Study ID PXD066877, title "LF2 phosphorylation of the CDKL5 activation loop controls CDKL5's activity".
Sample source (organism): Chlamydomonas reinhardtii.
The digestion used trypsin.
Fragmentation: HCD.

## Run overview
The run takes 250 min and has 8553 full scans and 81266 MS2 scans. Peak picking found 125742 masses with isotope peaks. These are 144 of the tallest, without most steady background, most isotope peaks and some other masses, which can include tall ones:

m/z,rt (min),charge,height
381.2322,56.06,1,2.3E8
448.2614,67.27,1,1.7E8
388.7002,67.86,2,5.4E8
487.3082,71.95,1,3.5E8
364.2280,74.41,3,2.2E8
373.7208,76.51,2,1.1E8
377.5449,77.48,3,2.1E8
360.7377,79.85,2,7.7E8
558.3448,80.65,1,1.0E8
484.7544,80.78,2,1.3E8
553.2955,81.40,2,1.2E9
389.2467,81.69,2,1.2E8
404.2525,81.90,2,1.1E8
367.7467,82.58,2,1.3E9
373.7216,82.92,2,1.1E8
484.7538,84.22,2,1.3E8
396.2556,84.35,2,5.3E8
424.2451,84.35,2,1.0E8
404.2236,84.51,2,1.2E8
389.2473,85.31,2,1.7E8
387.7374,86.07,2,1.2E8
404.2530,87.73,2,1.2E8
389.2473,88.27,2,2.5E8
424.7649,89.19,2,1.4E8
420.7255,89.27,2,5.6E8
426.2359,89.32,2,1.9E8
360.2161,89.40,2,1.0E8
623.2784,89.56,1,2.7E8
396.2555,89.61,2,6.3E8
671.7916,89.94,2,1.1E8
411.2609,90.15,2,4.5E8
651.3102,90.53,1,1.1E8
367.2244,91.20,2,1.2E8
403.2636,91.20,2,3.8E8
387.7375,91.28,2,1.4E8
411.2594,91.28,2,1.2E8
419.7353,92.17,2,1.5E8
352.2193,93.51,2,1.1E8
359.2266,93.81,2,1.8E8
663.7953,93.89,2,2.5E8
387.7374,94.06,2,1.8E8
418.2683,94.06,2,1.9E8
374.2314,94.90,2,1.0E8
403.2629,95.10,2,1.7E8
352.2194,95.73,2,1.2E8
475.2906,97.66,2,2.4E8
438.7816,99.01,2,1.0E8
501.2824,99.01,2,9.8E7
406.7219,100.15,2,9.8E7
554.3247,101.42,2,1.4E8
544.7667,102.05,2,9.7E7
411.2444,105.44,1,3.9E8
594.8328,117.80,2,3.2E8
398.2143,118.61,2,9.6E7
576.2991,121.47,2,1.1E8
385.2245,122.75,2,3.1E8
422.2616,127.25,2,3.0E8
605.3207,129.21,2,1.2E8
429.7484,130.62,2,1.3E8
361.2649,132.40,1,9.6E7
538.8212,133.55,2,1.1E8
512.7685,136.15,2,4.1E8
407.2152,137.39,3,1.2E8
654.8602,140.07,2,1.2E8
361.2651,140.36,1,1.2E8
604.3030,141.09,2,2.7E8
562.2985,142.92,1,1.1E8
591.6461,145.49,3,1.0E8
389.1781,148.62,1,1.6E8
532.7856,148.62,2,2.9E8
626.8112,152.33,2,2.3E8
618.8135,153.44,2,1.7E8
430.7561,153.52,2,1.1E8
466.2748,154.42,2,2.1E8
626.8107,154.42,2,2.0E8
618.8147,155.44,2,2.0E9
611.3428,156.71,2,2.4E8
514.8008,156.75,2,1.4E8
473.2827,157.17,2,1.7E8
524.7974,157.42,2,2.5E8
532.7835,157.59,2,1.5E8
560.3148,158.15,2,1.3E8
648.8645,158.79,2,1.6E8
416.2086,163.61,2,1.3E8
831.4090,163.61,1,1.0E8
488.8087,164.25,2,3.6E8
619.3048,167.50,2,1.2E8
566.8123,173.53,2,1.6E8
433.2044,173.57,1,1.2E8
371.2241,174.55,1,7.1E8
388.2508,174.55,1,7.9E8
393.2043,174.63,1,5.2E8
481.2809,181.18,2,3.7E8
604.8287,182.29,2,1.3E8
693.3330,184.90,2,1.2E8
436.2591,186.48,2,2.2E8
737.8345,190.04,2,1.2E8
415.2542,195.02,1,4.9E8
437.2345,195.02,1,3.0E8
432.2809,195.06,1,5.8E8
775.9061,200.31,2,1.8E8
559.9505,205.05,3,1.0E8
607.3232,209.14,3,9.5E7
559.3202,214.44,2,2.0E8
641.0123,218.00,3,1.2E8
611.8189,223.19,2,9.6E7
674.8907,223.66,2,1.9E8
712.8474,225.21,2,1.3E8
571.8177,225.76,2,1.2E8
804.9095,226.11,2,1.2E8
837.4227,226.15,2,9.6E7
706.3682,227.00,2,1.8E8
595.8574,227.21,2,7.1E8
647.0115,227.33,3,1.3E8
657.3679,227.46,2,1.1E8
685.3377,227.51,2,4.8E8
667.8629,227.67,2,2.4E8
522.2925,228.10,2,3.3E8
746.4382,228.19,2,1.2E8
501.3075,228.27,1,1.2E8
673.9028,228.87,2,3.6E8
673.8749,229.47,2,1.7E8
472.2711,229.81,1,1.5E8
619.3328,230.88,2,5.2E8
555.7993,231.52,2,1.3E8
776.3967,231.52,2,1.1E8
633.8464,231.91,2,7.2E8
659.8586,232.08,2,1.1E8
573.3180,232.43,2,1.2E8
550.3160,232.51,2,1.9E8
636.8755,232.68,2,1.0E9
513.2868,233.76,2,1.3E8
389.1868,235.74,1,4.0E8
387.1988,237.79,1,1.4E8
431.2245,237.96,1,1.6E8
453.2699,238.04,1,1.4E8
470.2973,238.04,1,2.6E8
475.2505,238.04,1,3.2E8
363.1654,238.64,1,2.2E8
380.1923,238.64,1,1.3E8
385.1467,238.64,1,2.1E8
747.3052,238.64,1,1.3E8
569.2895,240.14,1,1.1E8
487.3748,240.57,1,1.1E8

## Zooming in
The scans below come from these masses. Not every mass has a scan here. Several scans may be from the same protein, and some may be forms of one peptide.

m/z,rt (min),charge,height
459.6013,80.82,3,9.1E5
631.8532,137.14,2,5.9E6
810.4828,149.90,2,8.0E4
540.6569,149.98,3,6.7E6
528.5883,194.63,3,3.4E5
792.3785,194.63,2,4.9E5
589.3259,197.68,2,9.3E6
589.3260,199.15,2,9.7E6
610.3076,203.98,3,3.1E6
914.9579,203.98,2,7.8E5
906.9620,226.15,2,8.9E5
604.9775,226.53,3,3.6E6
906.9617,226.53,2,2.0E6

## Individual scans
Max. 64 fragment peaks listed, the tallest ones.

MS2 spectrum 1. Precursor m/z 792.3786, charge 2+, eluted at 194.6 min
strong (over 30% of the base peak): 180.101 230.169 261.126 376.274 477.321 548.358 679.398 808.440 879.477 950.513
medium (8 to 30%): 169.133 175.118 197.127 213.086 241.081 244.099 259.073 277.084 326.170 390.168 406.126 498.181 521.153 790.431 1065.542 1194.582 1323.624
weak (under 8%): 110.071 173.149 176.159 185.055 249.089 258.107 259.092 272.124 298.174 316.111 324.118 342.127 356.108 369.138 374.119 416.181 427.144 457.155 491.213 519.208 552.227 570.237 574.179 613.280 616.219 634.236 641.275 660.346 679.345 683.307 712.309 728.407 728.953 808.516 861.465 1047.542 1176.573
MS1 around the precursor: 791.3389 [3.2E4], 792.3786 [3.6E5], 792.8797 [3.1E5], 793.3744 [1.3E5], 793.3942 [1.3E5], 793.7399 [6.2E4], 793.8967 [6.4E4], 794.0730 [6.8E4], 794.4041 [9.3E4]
Peak labels:
ion	m/z
y1 +K[+229.1629]	376.274
y2 +T	477.321
y3 +A	548.358
y4 +M	679.398
y5 +E	808.440
y6 +A	879.477
y7 +A	950.513
y8 +D	1065.542
y9 +E	1194.582
y10 +E	1323.624
b2 +IM[+15.9949]	261.126
b3 +E	390.168
b4 +E	519.208
b5 +D	634.236
y5-H2O	790.431
y6-H2O	861.465
y9-H2O	1176.573
b2-CH4SO	197.127
b3-CH4SO	326.170
b5-CH4SO	570.237
b5-H2O	616.219
b6-CH4SO	641.275
b7-CH4SO	712.309
a4	491.213
int. EE-H2O	241.081
int. M[+15.9949]E-CO	249.089
int. DAA	258.107
int. M[+15.9949]E-H2O	259.073
int. EE	259.092
int. AAE	272.124
int. M[+15.9949]E	277.084
int. EDA	316.111
int. EED-H2O	356.108
int. EED	374.119
int. M[+15.9949]EE	406.126
int. M[+15.9949]EED	521.153
cleaved tag	230.169
Proposed sequence: IM[+15.9949]EEDAAEMATK[+229.1629] - 99%
Source protein: Meiosis-specific nuclear structural protein 1 (CHLRE_17g737100v5, A0A2K3CRG7)

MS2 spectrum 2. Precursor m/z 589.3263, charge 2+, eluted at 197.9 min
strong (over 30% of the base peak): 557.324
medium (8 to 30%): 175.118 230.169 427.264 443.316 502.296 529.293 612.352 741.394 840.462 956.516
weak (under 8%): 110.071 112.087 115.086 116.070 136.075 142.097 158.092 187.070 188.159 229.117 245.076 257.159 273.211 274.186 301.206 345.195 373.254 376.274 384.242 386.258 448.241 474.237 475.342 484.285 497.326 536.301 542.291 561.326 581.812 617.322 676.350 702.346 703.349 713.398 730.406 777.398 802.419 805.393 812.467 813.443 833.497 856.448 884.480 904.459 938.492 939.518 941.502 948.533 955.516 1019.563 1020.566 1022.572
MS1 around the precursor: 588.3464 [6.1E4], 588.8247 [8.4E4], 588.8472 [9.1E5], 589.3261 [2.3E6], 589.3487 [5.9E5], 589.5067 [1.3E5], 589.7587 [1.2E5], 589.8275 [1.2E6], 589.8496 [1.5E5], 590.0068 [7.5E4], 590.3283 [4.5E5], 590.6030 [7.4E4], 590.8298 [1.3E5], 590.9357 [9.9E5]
Peak labels:
ion	m/z
y1 +R	175.118
y2 +V	274.186
y3 +V	373.254
y4 +E	502.296
y5 +D	617.322
y6 +I	730.406
b1 +[+229.1629]-A	301.206
b2 +M[+15.9949]	448.241
b3 +I	561.326
b4 +D	676.350
b5 +E	805.393
b6 +V	904.459
y1-NH3	158.092
y2-NH3	257.159
y4-H2O	484.285
y7-CH4SO	813.443
b2-CH4SO	384.242
b3-CH4SO	497.326
b4-CH4SO	612.352
b5-CH4SO	741.394
b6-CH4SO	840.462
a1	273.211
a5	777.398
p-CH4SO^2	557.324
R-NH3 immonium	112.087
cleaved tag	230.169
Proposed sequence: [+229.1629]-AM[+15.9949]IDEVVR - 99%
Source protein: Meiosis-specific nuclear structural protein 1 (CHLRE_17g737100v5, A0A2K3CRG7)

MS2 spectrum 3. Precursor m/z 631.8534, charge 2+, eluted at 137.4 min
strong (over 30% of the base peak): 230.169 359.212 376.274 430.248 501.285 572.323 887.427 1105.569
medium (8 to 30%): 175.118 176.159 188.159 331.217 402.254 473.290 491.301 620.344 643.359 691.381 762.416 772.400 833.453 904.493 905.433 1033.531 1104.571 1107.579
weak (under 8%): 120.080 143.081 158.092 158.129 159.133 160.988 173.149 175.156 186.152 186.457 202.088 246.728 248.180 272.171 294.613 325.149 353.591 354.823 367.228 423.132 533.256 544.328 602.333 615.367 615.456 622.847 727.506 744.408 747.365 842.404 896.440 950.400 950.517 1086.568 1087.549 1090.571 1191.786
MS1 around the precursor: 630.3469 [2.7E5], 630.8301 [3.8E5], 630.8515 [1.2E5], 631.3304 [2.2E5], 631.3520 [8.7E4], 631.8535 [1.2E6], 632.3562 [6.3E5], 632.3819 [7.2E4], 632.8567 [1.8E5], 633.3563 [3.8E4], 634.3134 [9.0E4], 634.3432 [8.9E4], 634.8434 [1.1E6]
Peak labels:
ion	m/z
y1 +K[+229.1629]	376.274
y2 +D	491.301
y3 +E	620.344
y4 +A	691.381
y5 +A	762.416
y6 +A	833.453
y7 +A	904.493
b1 +[+229.1629]-E	359.212
b2 +A	430.248
b3 +A	501.285
b4 +A	572.323
b5 +A	643.359
b6 +E	772.400
b7 +D	887.427
y3-H2O	602.333
y5-H2O	744.408
a1	331.217
a2	402.254
a3	473.290
a4	544.328
a5	615.367
p-H2O^2	622.847
int. AA	143.081
cleaved tag	230.169
Proposed sequence: [+229.1629]-EAAAAEDK[+229.1629] - 99%
Source protein: Meiosis-specific nuclear structural protein 1 (CHLRE_17g737100v5, A0A2K3CRG7)

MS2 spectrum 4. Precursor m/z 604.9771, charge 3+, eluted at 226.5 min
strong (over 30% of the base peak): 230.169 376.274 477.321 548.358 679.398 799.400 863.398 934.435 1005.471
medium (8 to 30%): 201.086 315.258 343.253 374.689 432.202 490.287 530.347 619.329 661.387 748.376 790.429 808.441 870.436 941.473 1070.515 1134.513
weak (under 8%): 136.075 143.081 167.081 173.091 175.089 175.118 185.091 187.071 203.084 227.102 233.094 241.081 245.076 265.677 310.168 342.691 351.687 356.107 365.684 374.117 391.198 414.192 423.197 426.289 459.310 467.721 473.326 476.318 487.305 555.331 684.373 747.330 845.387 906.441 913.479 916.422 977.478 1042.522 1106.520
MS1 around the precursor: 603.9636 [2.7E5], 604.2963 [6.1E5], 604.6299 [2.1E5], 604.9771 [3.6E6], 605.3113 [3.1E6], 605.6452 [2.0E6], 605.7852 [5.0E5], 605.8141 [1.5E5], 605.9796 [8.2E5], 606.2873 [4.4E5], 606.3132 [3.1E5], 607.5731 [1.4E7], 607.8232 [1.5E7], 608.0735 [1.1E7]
Compared with scan 1, this peptide measures about 229.17 Da heavier. Shared peaks include that scan's y1, y2, y3, y4 and y5. Shifted by that mass: scan 1's b2 to 490.287, b3 to 619.329, b4 to 748.376, b5 to 863.398.
Peak labels:
ion	m/z
y1 +K[+229.1629]	376.274
y2 +T	477.321
y3 +A	548.358
y4 +M	679.398
y5 +E	808.441
b1 +[+229.1629]-I	343.253
b2 +M[+15.9949]	490.287
b3 +E	619.329
b4 +E	748.376
b5 +D	863.398
b6 +A	934.435
b7 +A	1005.471
b8 +E	1134.513
y2-H2O	459.310
y3-H2O	530.347
y3-H2O^2	265.677
y4-H2O	661.387
y5-H2O	790.429
b2-CH4SO	426.289
b3-CH4SO	555.331
b4-CH4SO	684.373
b5-CH4SO	799.400
b5-H2O	845.387
b6-CH4SO	870.436
b6-H2O	916.422
b7-CH4SO	941.473
b8-CH4SO	1070.515
a1	315.258
a6	906.441
a7	977.478
a8	1106.520
int. AA	143.081
int. AT	173.091
int. MA-CO	175.089
int. DA	187.071
int. AE	201.086
int. MA	203.084
int. ED	245.076
int. EED-H2O	356.107
int. EED	374.117
cleaved tag	230.169
Proposed sequence: [+229.1629]-IM[+15.9949]EEDAAEMATK[+229.1629] - 99%
Source protein: Meiosis-specific nuclear structural protein 1 (CHLRE_17g737100v5, A0A2K3CRG7)

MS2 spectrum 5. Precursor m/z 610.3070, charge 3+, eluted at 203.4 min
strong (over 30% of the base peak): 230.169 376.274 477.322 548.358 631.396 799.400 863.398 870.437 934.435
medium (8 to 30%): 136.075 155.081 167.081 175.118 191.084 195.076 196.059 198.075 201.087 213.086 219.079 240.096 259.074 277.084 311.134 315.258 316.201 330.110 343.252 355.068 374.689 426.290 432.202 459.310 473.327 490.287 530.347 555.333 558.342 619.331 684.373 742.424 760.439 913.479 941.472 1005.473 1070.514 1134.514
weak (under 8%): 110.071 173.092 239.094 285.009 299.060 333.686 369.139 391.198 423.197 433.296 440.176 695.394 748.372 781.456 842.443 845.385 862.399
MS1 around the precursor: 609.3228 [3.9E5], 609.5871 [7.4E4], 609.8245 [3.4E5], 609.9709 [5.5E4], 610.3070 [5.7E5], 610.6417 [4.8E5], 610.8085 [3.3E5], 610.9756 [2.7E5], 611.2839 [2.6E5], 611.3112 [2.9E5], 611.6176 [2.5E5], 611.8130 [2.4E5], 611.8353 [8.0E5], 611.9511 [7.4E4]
Against scan 4, the neutral mass is about 15.99 Da heavier. Shared peaks include scan 4's b4, b5, b6, b7, b8, y1, y2 and y3. Shifted by that mass: that scan's y4 to 695.394.
Peak labels:
ion	m/z
y1 +K[+229.1629]	376.274
y2 +T	477.322
y3 +A	548.358
y4 +M[+15.9949]	695.394
b1 +[+229.1629]-I	343.252
b2 +M[+15.9949]	490.287
b3 +E	619.331
b4 +E	748.372
b5 +D	863.398
b6 +A	934.435
b7 +A	1005.473
b8 +E	1134.514
y2-H2O	459.310
y3-H2O	530.347
y4-CH4SO	631.396
y5-CH4SO	760.439
b2-CH4SO	426.290
b3-CH4SO	555.333
b4-CH4SO	684.373
b5-CH4SO	799.400
b5-H2O	845.385
b6-CH4SO	870.437
b7-CH4SO	941.472
b8-CH4SO	1070.514
a1	315.258
int. AT-H2O	155.081
int. AT	173.092
int. M[+15.9949]A-CO	191.084
int. AE	201.087
int. M[+15.9949]A	219.079
int. M[+15.9949]E-H2O	259.074
int. M[+15.9949]E	277.084
cleaved tag	230.169
Proposed sequence: [+229.1629]-IM[+15.9949]EEDAAEM[+15.9949]ATK[+229.1629] - 99%
Source protein: Meiosis-specific nuclear structural protein 1 (CHLRE_17g737100v5, A0A2K3CRG7)

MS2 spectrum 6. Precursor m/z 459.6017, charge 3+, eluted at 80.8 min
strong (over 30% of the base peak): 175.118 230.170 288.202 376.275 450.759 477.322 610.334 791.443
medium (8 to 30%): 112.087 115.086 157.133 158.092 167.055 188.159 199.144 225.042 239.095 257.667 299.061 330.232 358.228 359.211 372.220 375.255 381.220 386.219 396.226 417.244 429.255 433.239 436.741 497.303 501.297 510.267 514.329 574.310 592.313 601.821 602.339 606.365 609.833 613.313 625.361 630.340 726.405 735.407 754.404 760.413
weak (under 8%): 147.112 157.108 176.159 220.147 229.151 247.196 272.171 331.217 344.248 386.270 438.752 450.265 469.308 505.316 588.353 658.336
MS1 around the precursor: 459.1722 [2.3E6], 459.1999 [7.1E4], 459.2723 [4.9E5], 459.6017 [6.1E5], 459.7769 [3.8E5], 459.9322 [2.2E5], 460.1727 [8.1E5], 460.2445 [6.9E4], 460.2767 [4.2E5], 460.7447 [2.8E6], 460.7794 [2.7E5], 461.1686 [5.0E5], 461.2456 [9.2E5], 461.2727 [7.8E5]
Peak labels:
ion	m/z
y1 +K[+229.1629]	376.275
y2 +T	477.322
y3 +E	606.365
y4 +E	735.407
b1 +[+229.1629]-Q	358.228
b2 +R	514.329
b2^2	257.667
b4^2 +QE	386.219
y3-H2O	588.353
b2-NH3	497.303
b3-NH3	625.361
b4-NH3	754.404
a1	330.232
R-NH3 immonium	112.087
cleaved tag	230.170
Proposed sequence: [+229.1629]-QRQEETK[+229.1629] - 99%
Source protein: Meiosis-specific nuclear structural protein 1 (CHLRE_17g737100v5, A0A2K3CRG7)

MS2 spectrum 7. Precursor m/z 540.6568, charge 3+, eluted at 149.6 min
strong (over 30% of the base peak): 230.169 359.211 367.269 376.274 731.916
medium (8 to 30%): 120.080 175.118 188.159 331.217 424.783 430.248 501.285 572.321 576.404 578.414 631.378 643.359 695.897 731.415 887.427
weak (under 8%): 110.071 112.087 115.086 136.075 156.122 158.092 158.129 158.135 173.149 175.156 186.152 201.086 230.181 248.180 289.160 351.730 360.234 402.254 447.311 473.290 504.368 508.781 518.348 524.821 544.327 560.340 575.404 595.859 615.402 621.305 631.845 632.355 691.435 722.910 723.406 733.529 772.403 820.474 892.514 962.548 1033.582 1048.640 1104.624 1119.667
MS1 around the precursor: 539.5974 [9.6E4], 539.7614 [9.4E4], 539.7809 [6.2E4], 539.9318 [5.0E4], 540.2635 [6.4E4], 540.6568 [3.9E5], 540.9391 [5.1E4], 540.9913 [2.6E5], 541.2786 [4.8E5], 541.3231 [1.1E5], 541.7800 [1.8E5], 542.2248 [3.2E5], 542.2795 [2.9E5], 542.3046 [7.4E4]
Compared with scan 3, this peptide measures about 357.26 Da heavier. Recurring here: scan 3's b1, b2, b3, b4, b5, b6, b7 and y1. Moved by the same mass: scan 3's y4 to 1048.640 (y5 here), y5 to 1119.667 (y6 here).
Peak labels:
ion	m/z
y1 +K[+229.1629]	376.274
y2 +K[+229.1629]	733.529
y2^2	367.269
y3^2 +D	424.783
y5 +AE	1048.640
y5^2	524.821
y6 +A	1119.667
y6^2	560.340
y7^2 +A	595.859
y8^2 +A	631.378
b1 +[+229.1629]-E	359.211
b2 +A	430.248
b3 +A	501.285
b4 +A	572.321
b5 +A	643.359
b6 +E	772.403
b7 +D	887.427
a1	331.217
a2	402.254
a3	473.290
a4	544.327
int. AE	201.086
cleaved tag	230.169
Proposed sequence: [+229.1629]-EAAAAEDK[+229.1629]K[+229.1629] - 99%
Source protein: Meiosis-specific nuclear structural protein 1 (CHLRE_17g737100v5, A0A2K3CRG7)

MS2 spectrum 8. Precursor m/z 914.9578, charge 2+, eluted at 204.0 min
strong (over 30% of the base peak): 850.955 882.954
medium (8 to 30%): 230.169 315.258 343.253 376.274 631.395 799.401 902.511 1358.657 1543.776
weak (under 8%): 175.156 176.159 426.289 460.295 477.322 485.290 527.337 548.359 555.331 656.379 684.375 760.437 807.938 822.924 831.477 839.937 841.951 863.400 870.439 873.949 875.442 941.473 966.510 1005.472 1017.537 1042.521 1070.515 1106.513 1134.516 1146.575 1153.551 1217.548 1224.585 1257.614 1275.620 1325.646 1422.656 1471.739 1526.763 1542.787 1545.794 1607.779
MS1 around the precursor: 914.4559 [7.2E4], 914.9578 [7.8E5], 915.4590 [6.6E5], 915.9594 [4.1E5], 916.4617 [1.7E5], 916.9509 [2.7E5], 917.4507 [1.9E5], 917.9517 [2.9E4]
Same neutral mass as scan 5, at another charge. Shared peaks include that scan's b1, b5, b7, b8, y1, y2 and y3.
Peak labels:
ion	m/z
y1 +K[+229.1629]	376.274
y2 +T	477.322
y3 +A	548.359
y7	966.510
b1 +[+229.1629]-I	343.253
b5	863.400
b7 +AA	1005.472
b8 +E	1134.516
y2-NH3	460.295
y4-CH4SO	631.395
y5-CH4SO	760.437
y6-CH4SO	831.477
y7-CH4SO	902.511
y8-CH4SO	1017.537
y9-CH4SO	1146.575
y10-CH4SO	1275.620
y11-CH4SO	1422.656
b2-CH4SO	426.289
b3-CH4SO	555.331
b4-CH4SO	684.375
b5-CH4SO	799.401
b6-CH4SO	870.439
b7-CH4SO	941.473
b8-CH4SO	1070.515
b9-CH4SO	1217.548
a1	315.258
a8	1106.513
p-CH4SO^2	882.954
cleaved tag	230.169
Proposed sequence: [+229.1629]-IM[+15.9949]EEDAAEM[+15.9949]ATK[+229.1629] - 99%
Source protein: Meiosis-specific nuclear structural protein 1 (CHLRE_17g737100v5, A0A2K3CRG7)

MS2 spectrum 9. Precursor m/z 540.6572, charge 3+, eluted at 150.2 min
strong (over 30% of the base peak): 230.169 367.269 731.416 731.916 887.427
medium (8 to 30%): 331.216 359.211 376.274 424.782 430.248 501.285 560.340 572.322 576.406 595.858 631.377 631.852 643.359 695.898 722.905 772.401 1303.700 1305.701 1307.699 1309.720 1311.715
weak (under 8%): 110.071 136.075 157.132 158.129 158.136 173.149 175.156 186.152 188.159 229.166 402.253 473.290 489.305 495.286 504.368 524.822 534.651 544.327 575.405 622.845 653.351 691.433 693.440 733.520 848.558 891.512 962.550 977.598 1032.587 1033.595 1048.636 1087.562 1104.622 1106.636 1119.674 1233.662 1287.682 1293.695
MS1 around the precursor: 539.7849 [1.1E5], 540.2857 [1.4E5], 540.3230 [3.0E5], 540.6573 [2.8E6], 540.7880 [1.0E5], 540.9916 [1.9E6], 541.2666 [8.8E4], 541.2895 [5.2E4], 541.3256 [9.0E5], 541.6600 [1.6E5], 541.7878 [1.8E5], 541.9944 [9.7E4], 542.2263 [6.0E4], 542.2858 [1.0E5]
Same precursor as scan 7. The peaks in common include that scan's y2^2, y3^2, y5, y5^2, y6, y6^2, y7^2 and y8^2.
Peak labels:
ion	m/z
y1 +K[+229.1629]	376.274
y2^2 +K[+229.1629]	367.269
y3 +D	848.558
y3^2	424.782
y4 +E	977.598
y4^2	489.305
y5 +A	1048.636
y5^2	524.822
y6 +A	1119.674
y6^2	560.340
y7^2 +A	595.858
y8^2 +A	631.377
b1 +[+229.1629]-E	359.211
b2 +A	430.248
b3 +A	501.285
b4 +A	572.322
b5 +A	643.359
b6 +E	772.401
b7 +D	887.427
b8^2 +K[+229.1629]	622.845
a1	331.216
a2	402.253
a3	473.290
a4	544.327
p-H2O^3	534.651
cleaved tag	230.169
Proposed sequence: [+229.1629]-EAAAAEDK[+229.1629]K[+229.1629] - 99%
Source protein: Meiosis-specific nuclear structural protein 1 (CHLRE_17g737100v5, A0A2K3CRG7)

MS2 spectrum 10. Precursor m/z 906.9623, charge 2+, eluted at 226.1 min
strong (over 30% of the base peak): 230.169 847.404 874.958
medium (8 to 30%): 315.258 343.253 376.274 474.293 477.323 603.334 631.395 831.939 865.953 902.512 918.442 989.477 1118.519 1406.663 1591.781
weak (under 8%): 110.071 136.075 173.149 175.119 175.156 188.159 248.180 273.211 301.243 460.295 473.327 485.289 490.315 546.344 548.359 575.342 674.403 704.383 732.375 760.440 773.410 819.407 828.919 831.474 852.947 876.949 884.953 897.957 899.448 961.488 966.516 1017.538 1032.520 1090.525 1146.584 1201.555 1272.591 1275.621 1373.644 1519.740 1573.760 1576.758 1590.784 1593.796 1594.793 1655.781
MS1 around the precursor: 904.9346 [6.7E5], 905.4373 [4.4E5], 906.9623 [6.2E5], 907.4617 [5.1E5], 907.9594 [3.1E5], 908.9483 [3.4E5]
Same neutral mass as scan 4, at another charge and at about the same time. A modification may sit on another residue here, which would move the fragments between the two sites. The peaks in common include scan 4's b1, y1, y2 and y3.
Peak labels:
ion	m/z
y1 +K[+229.1629]	376.274
y2 +T	477.323
y3 +A	548.359
y7	966.516
b1 +[+229.1629]-I	343.253
b2 +M	474.293
b3 +E	603.334
b4 +E	732.375
b5 +D	847.404
b6 +A	918.442
b7 +A	989.477
b8 +E	1118.519
y2-NH3	460.295
y4-CH4SO	631.395
y5-CH4SO	760.440
y6-CH4SO	831.474
y7-CH4SO	902.512
y8-CH4SO	1017.538
y9-CH4SO	1146.584
y10-CH4SO	1275.621
y11-CH4SO	1406.663
b9-CH4SO	1201.555
b10-CH4SO	1272.591
b11-CH4SO	1373.644
a1	315.258
a3	575.342
a4	704.383
a5	819.407
a7	961.488
a8	1090.525
p-CH4SO^2	874.958
p-H2O^2	897.957
cleaved tag	230.169
Proposed sequence: [+229.1629]-IMEEDAAEM[+15.9949]ATK[+229.1629] - 99%
Source protein: Meiosis-specific nuclear structural protein 1 (CHLRE_17g737100v5, A0A2K3CRG7)

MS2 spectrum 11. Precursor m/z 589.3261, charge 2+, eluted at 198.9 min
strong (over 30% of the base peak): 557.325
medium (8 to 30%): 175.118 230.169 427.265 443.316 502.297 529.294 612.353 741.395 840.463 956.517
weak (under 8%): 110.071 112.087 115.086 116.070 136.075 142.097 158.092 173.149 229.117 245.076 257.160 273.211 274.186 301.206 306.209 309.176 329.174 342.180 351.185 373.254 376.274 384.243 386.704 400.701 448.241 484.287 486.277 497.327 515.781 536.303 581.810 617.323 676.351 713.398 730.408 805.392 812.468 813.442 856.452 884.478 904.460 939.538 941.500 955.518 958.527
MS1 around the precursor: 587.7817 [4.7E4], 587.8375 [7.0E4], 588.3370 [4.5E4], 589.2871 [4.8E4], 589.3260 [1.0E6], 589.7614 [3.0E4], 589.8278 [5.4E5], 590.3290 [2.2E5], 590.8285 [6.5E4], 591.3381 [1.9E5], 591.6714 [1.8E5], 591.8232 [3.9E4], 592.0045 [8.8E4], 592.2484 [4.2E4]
Same precursor as scan 2. The peaks in common include scan 2's b5, b6, y1, y2, y3, y4, y5 and y6.
Peak labels:
ion	m/z
y1 +R	175.118
y2 +V	274.186
y3 +V	373.254
y4 +E	502.297
y5 +D	617.323
y6 +I	730.408
b1 +[+229.1629]-A	301.206
b2 +M[+15.9949]	448.241
b4 +ID	676.351
b5 +E	805.392
b6 +V	904.460
y1-NH3	158.092
y2-NH3	257.160
y4-H2O	484.287
y7-CH4SO	813.442
b2-CH4SO	384.243
b3-CH4SO	497.327
b4-CH4SO	612.353
b5-CH4SO	741.395
b6-CH4SO	840.463
b7-CH4SO	939.538
a1	273.211
p-CH4SO^2	557.325
R-NH3 immonium	112.087
cleaved tag	230.169
Proposed sequence: [+229.1629]-AM[+15.9949]IDEVVR - 99%
Source protein: Meiosis-specific nuclear structural protein 1 (CHLRE_17g737100v5, A0A2K3CRG7)

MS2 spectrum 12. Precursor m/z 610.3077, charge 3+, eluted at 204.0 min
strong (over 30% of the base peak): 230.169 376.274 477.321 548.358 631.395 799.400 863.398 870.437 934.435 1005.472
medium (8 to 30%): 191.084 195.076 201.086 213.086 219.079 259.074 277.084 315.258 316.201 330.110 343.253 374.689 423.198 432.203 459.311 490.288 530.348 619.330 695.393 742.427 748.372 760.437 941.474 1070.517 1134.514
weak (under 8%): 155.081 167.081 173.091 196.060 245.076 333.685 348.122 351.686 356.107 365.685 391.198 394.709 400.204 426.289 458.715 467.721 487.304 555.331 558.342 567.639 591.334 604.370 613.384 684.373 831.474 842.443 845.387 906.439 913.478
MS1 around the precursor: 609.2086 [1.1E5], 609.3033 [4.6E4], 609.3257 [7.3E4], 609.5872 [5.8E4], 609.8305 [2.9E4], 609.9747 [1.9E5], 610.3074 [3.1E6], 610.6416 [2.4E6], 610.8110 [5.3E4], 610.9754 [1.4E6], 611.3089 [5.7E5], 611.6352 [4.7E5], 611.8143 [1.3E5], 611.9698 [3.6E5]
Same neutral mass as scan 8, in a different charge state and at about the same time. Recurring here: scan 8's b1, b5, b7, b8, y1, y2 and y3.
Peak labels:
ion	m/z
y1 +K[+229.1629]	376.274
y2 +T	477.321
y3 +A	548.358
y4 +M[+15.9949]	695.393
b1 +[+229.1629]-I	343.253
b2 +M[+15.9949]	490.288
b3 +E	619.330
b4 +E	748.372
b5 +D	863.398
b6 +A	934.435
b7 +A	1005.472
b8 +E	1134.514
y2-H2O	459.311
y3-H2O	530.348
y4-CH4SO	631.395
y5-CH4SO	760.437
y6-CH4SO	831.474
b2-CH4SO	426.289
b3-CH4SO	555.331
b4-CH4SO	684.373
b5-CH4SO	799.400
b5-H2O	845.387
b6-CH4SO	870.437
b7-CH4SO	941.474
b8-CH4SO	1070.517
a1	315.258
a3	591.334
a6	906.439
int. AT-H2O	155.081
int. AT	173.091
int. M[+15.9949]A-CO	191.084
int. AE	201.086
int. M[+15.9949]A	219.079
int. ED	245.076
int. M[+15.9949]E-H2O	259.074
int. M[+15.9949]E	277.084
int. AEM[+15.9949]-H2O	330.110
int. AEM[+15.9949]	348.122
cleaved tag	230.169
Proposed sequence: [+229.1629]-IM[+15.9949]EEDAAEM[+15.9949]ATK[+229.1629] - 99%
Source protein: Meiosis-specific nuclear structural protein 1 (CHLRE_17g737100v5, A0A2K3CRG7)

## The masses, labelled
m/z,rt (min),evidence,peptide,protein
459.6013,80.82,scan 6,[+229.1629]-QRQEETK[+229.1629],Meiosis-specific nuclear structural protein 1 (A0A2K3CRG7)
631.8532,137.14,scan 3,[+229.1629]-EAAAAEDK[+229.1629],Meiosis-specific nuclear structural protein 1 (A0A2K3CRG7)
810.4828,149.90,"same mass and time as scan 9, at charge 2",[+229.1629]-EAAAAEDK[+229.1629]K[+229.1629],Meiosis-specific nuclear structural protein 1 (A0A2K3CRG7)
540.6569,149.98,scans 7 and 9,[+229.1629]-EAAAAEDK[+229.1629]K[+229.1629],Meiosis-specific nuclear structural protein 1 (A0A2K3CRG7)
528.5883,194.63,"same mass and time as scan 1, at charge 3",IM[+15.9949]EEDAAEMATK[+229.1629],Meiosis-specific nuclear structural protein 1 (A0A2K3CRG7)
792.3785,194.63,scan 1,IM[+15.9949]EEDAAEMATK[+229.1629],Meiosis-specific nuclear structural protein 1 (A0A2K3CRG7)
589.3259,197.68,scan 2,[+229.1629]-AM[+15.9949]IDEVVR,Meiosis-specific nuclear structural protein 1 (A0A2K3CRG7)
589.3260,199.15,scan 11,[+229.1629]-AM[+15.9949]IDEVVR,Meiosis-specific nuclear structural protein 1 (A0A2K3CRG7)
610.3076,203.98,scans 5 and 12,[+229.1629]-IM[+15.9949]EEDAAEM[+15.9949]ATK[+229.1629],Meiosis-specific nuclear structural protein 1 (A0A2K3CRG7)
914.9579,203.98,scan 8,[+229.1629]-IM[+15.9949]EEDAAEM[+15.9949]ATK[+229.1629],Meiosis-specific nuclear structural protein 1 (A0A2K3CRG7)
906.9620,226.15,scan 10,[+229.1629]-IMEEDAAEM[+15.9949]ATK[+229.1629],Meiosis-specific nuclear structural protein 1 (A0A2K3CRG7)
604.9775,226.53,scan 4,[+229.1629]-IM[+15.9949]EEDAAEMATK[+229.1629],Meiosis-specific nuclear structural protein 1 (A0A2K3CRG7)
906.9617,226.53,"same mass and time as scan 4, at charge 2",[+229.1629]-IM[+15.9949]EEDAAEMATK[+229.1629],Meiosis-specific nuclear structural protein 1 (A0A2K3CRG7)

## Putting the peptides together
- Scans 1, 2, 3, 4, 5, 6, 7, 8, 9, 10, 11 and 12: 5 peptides of Meiosis-specific nuclear structural protein 1 (CHLRE_17g737100v5, A0A2K3CRG7). These scans cover residues 225-232, 234-245, 247-253 and 272-280 of its 505 residues.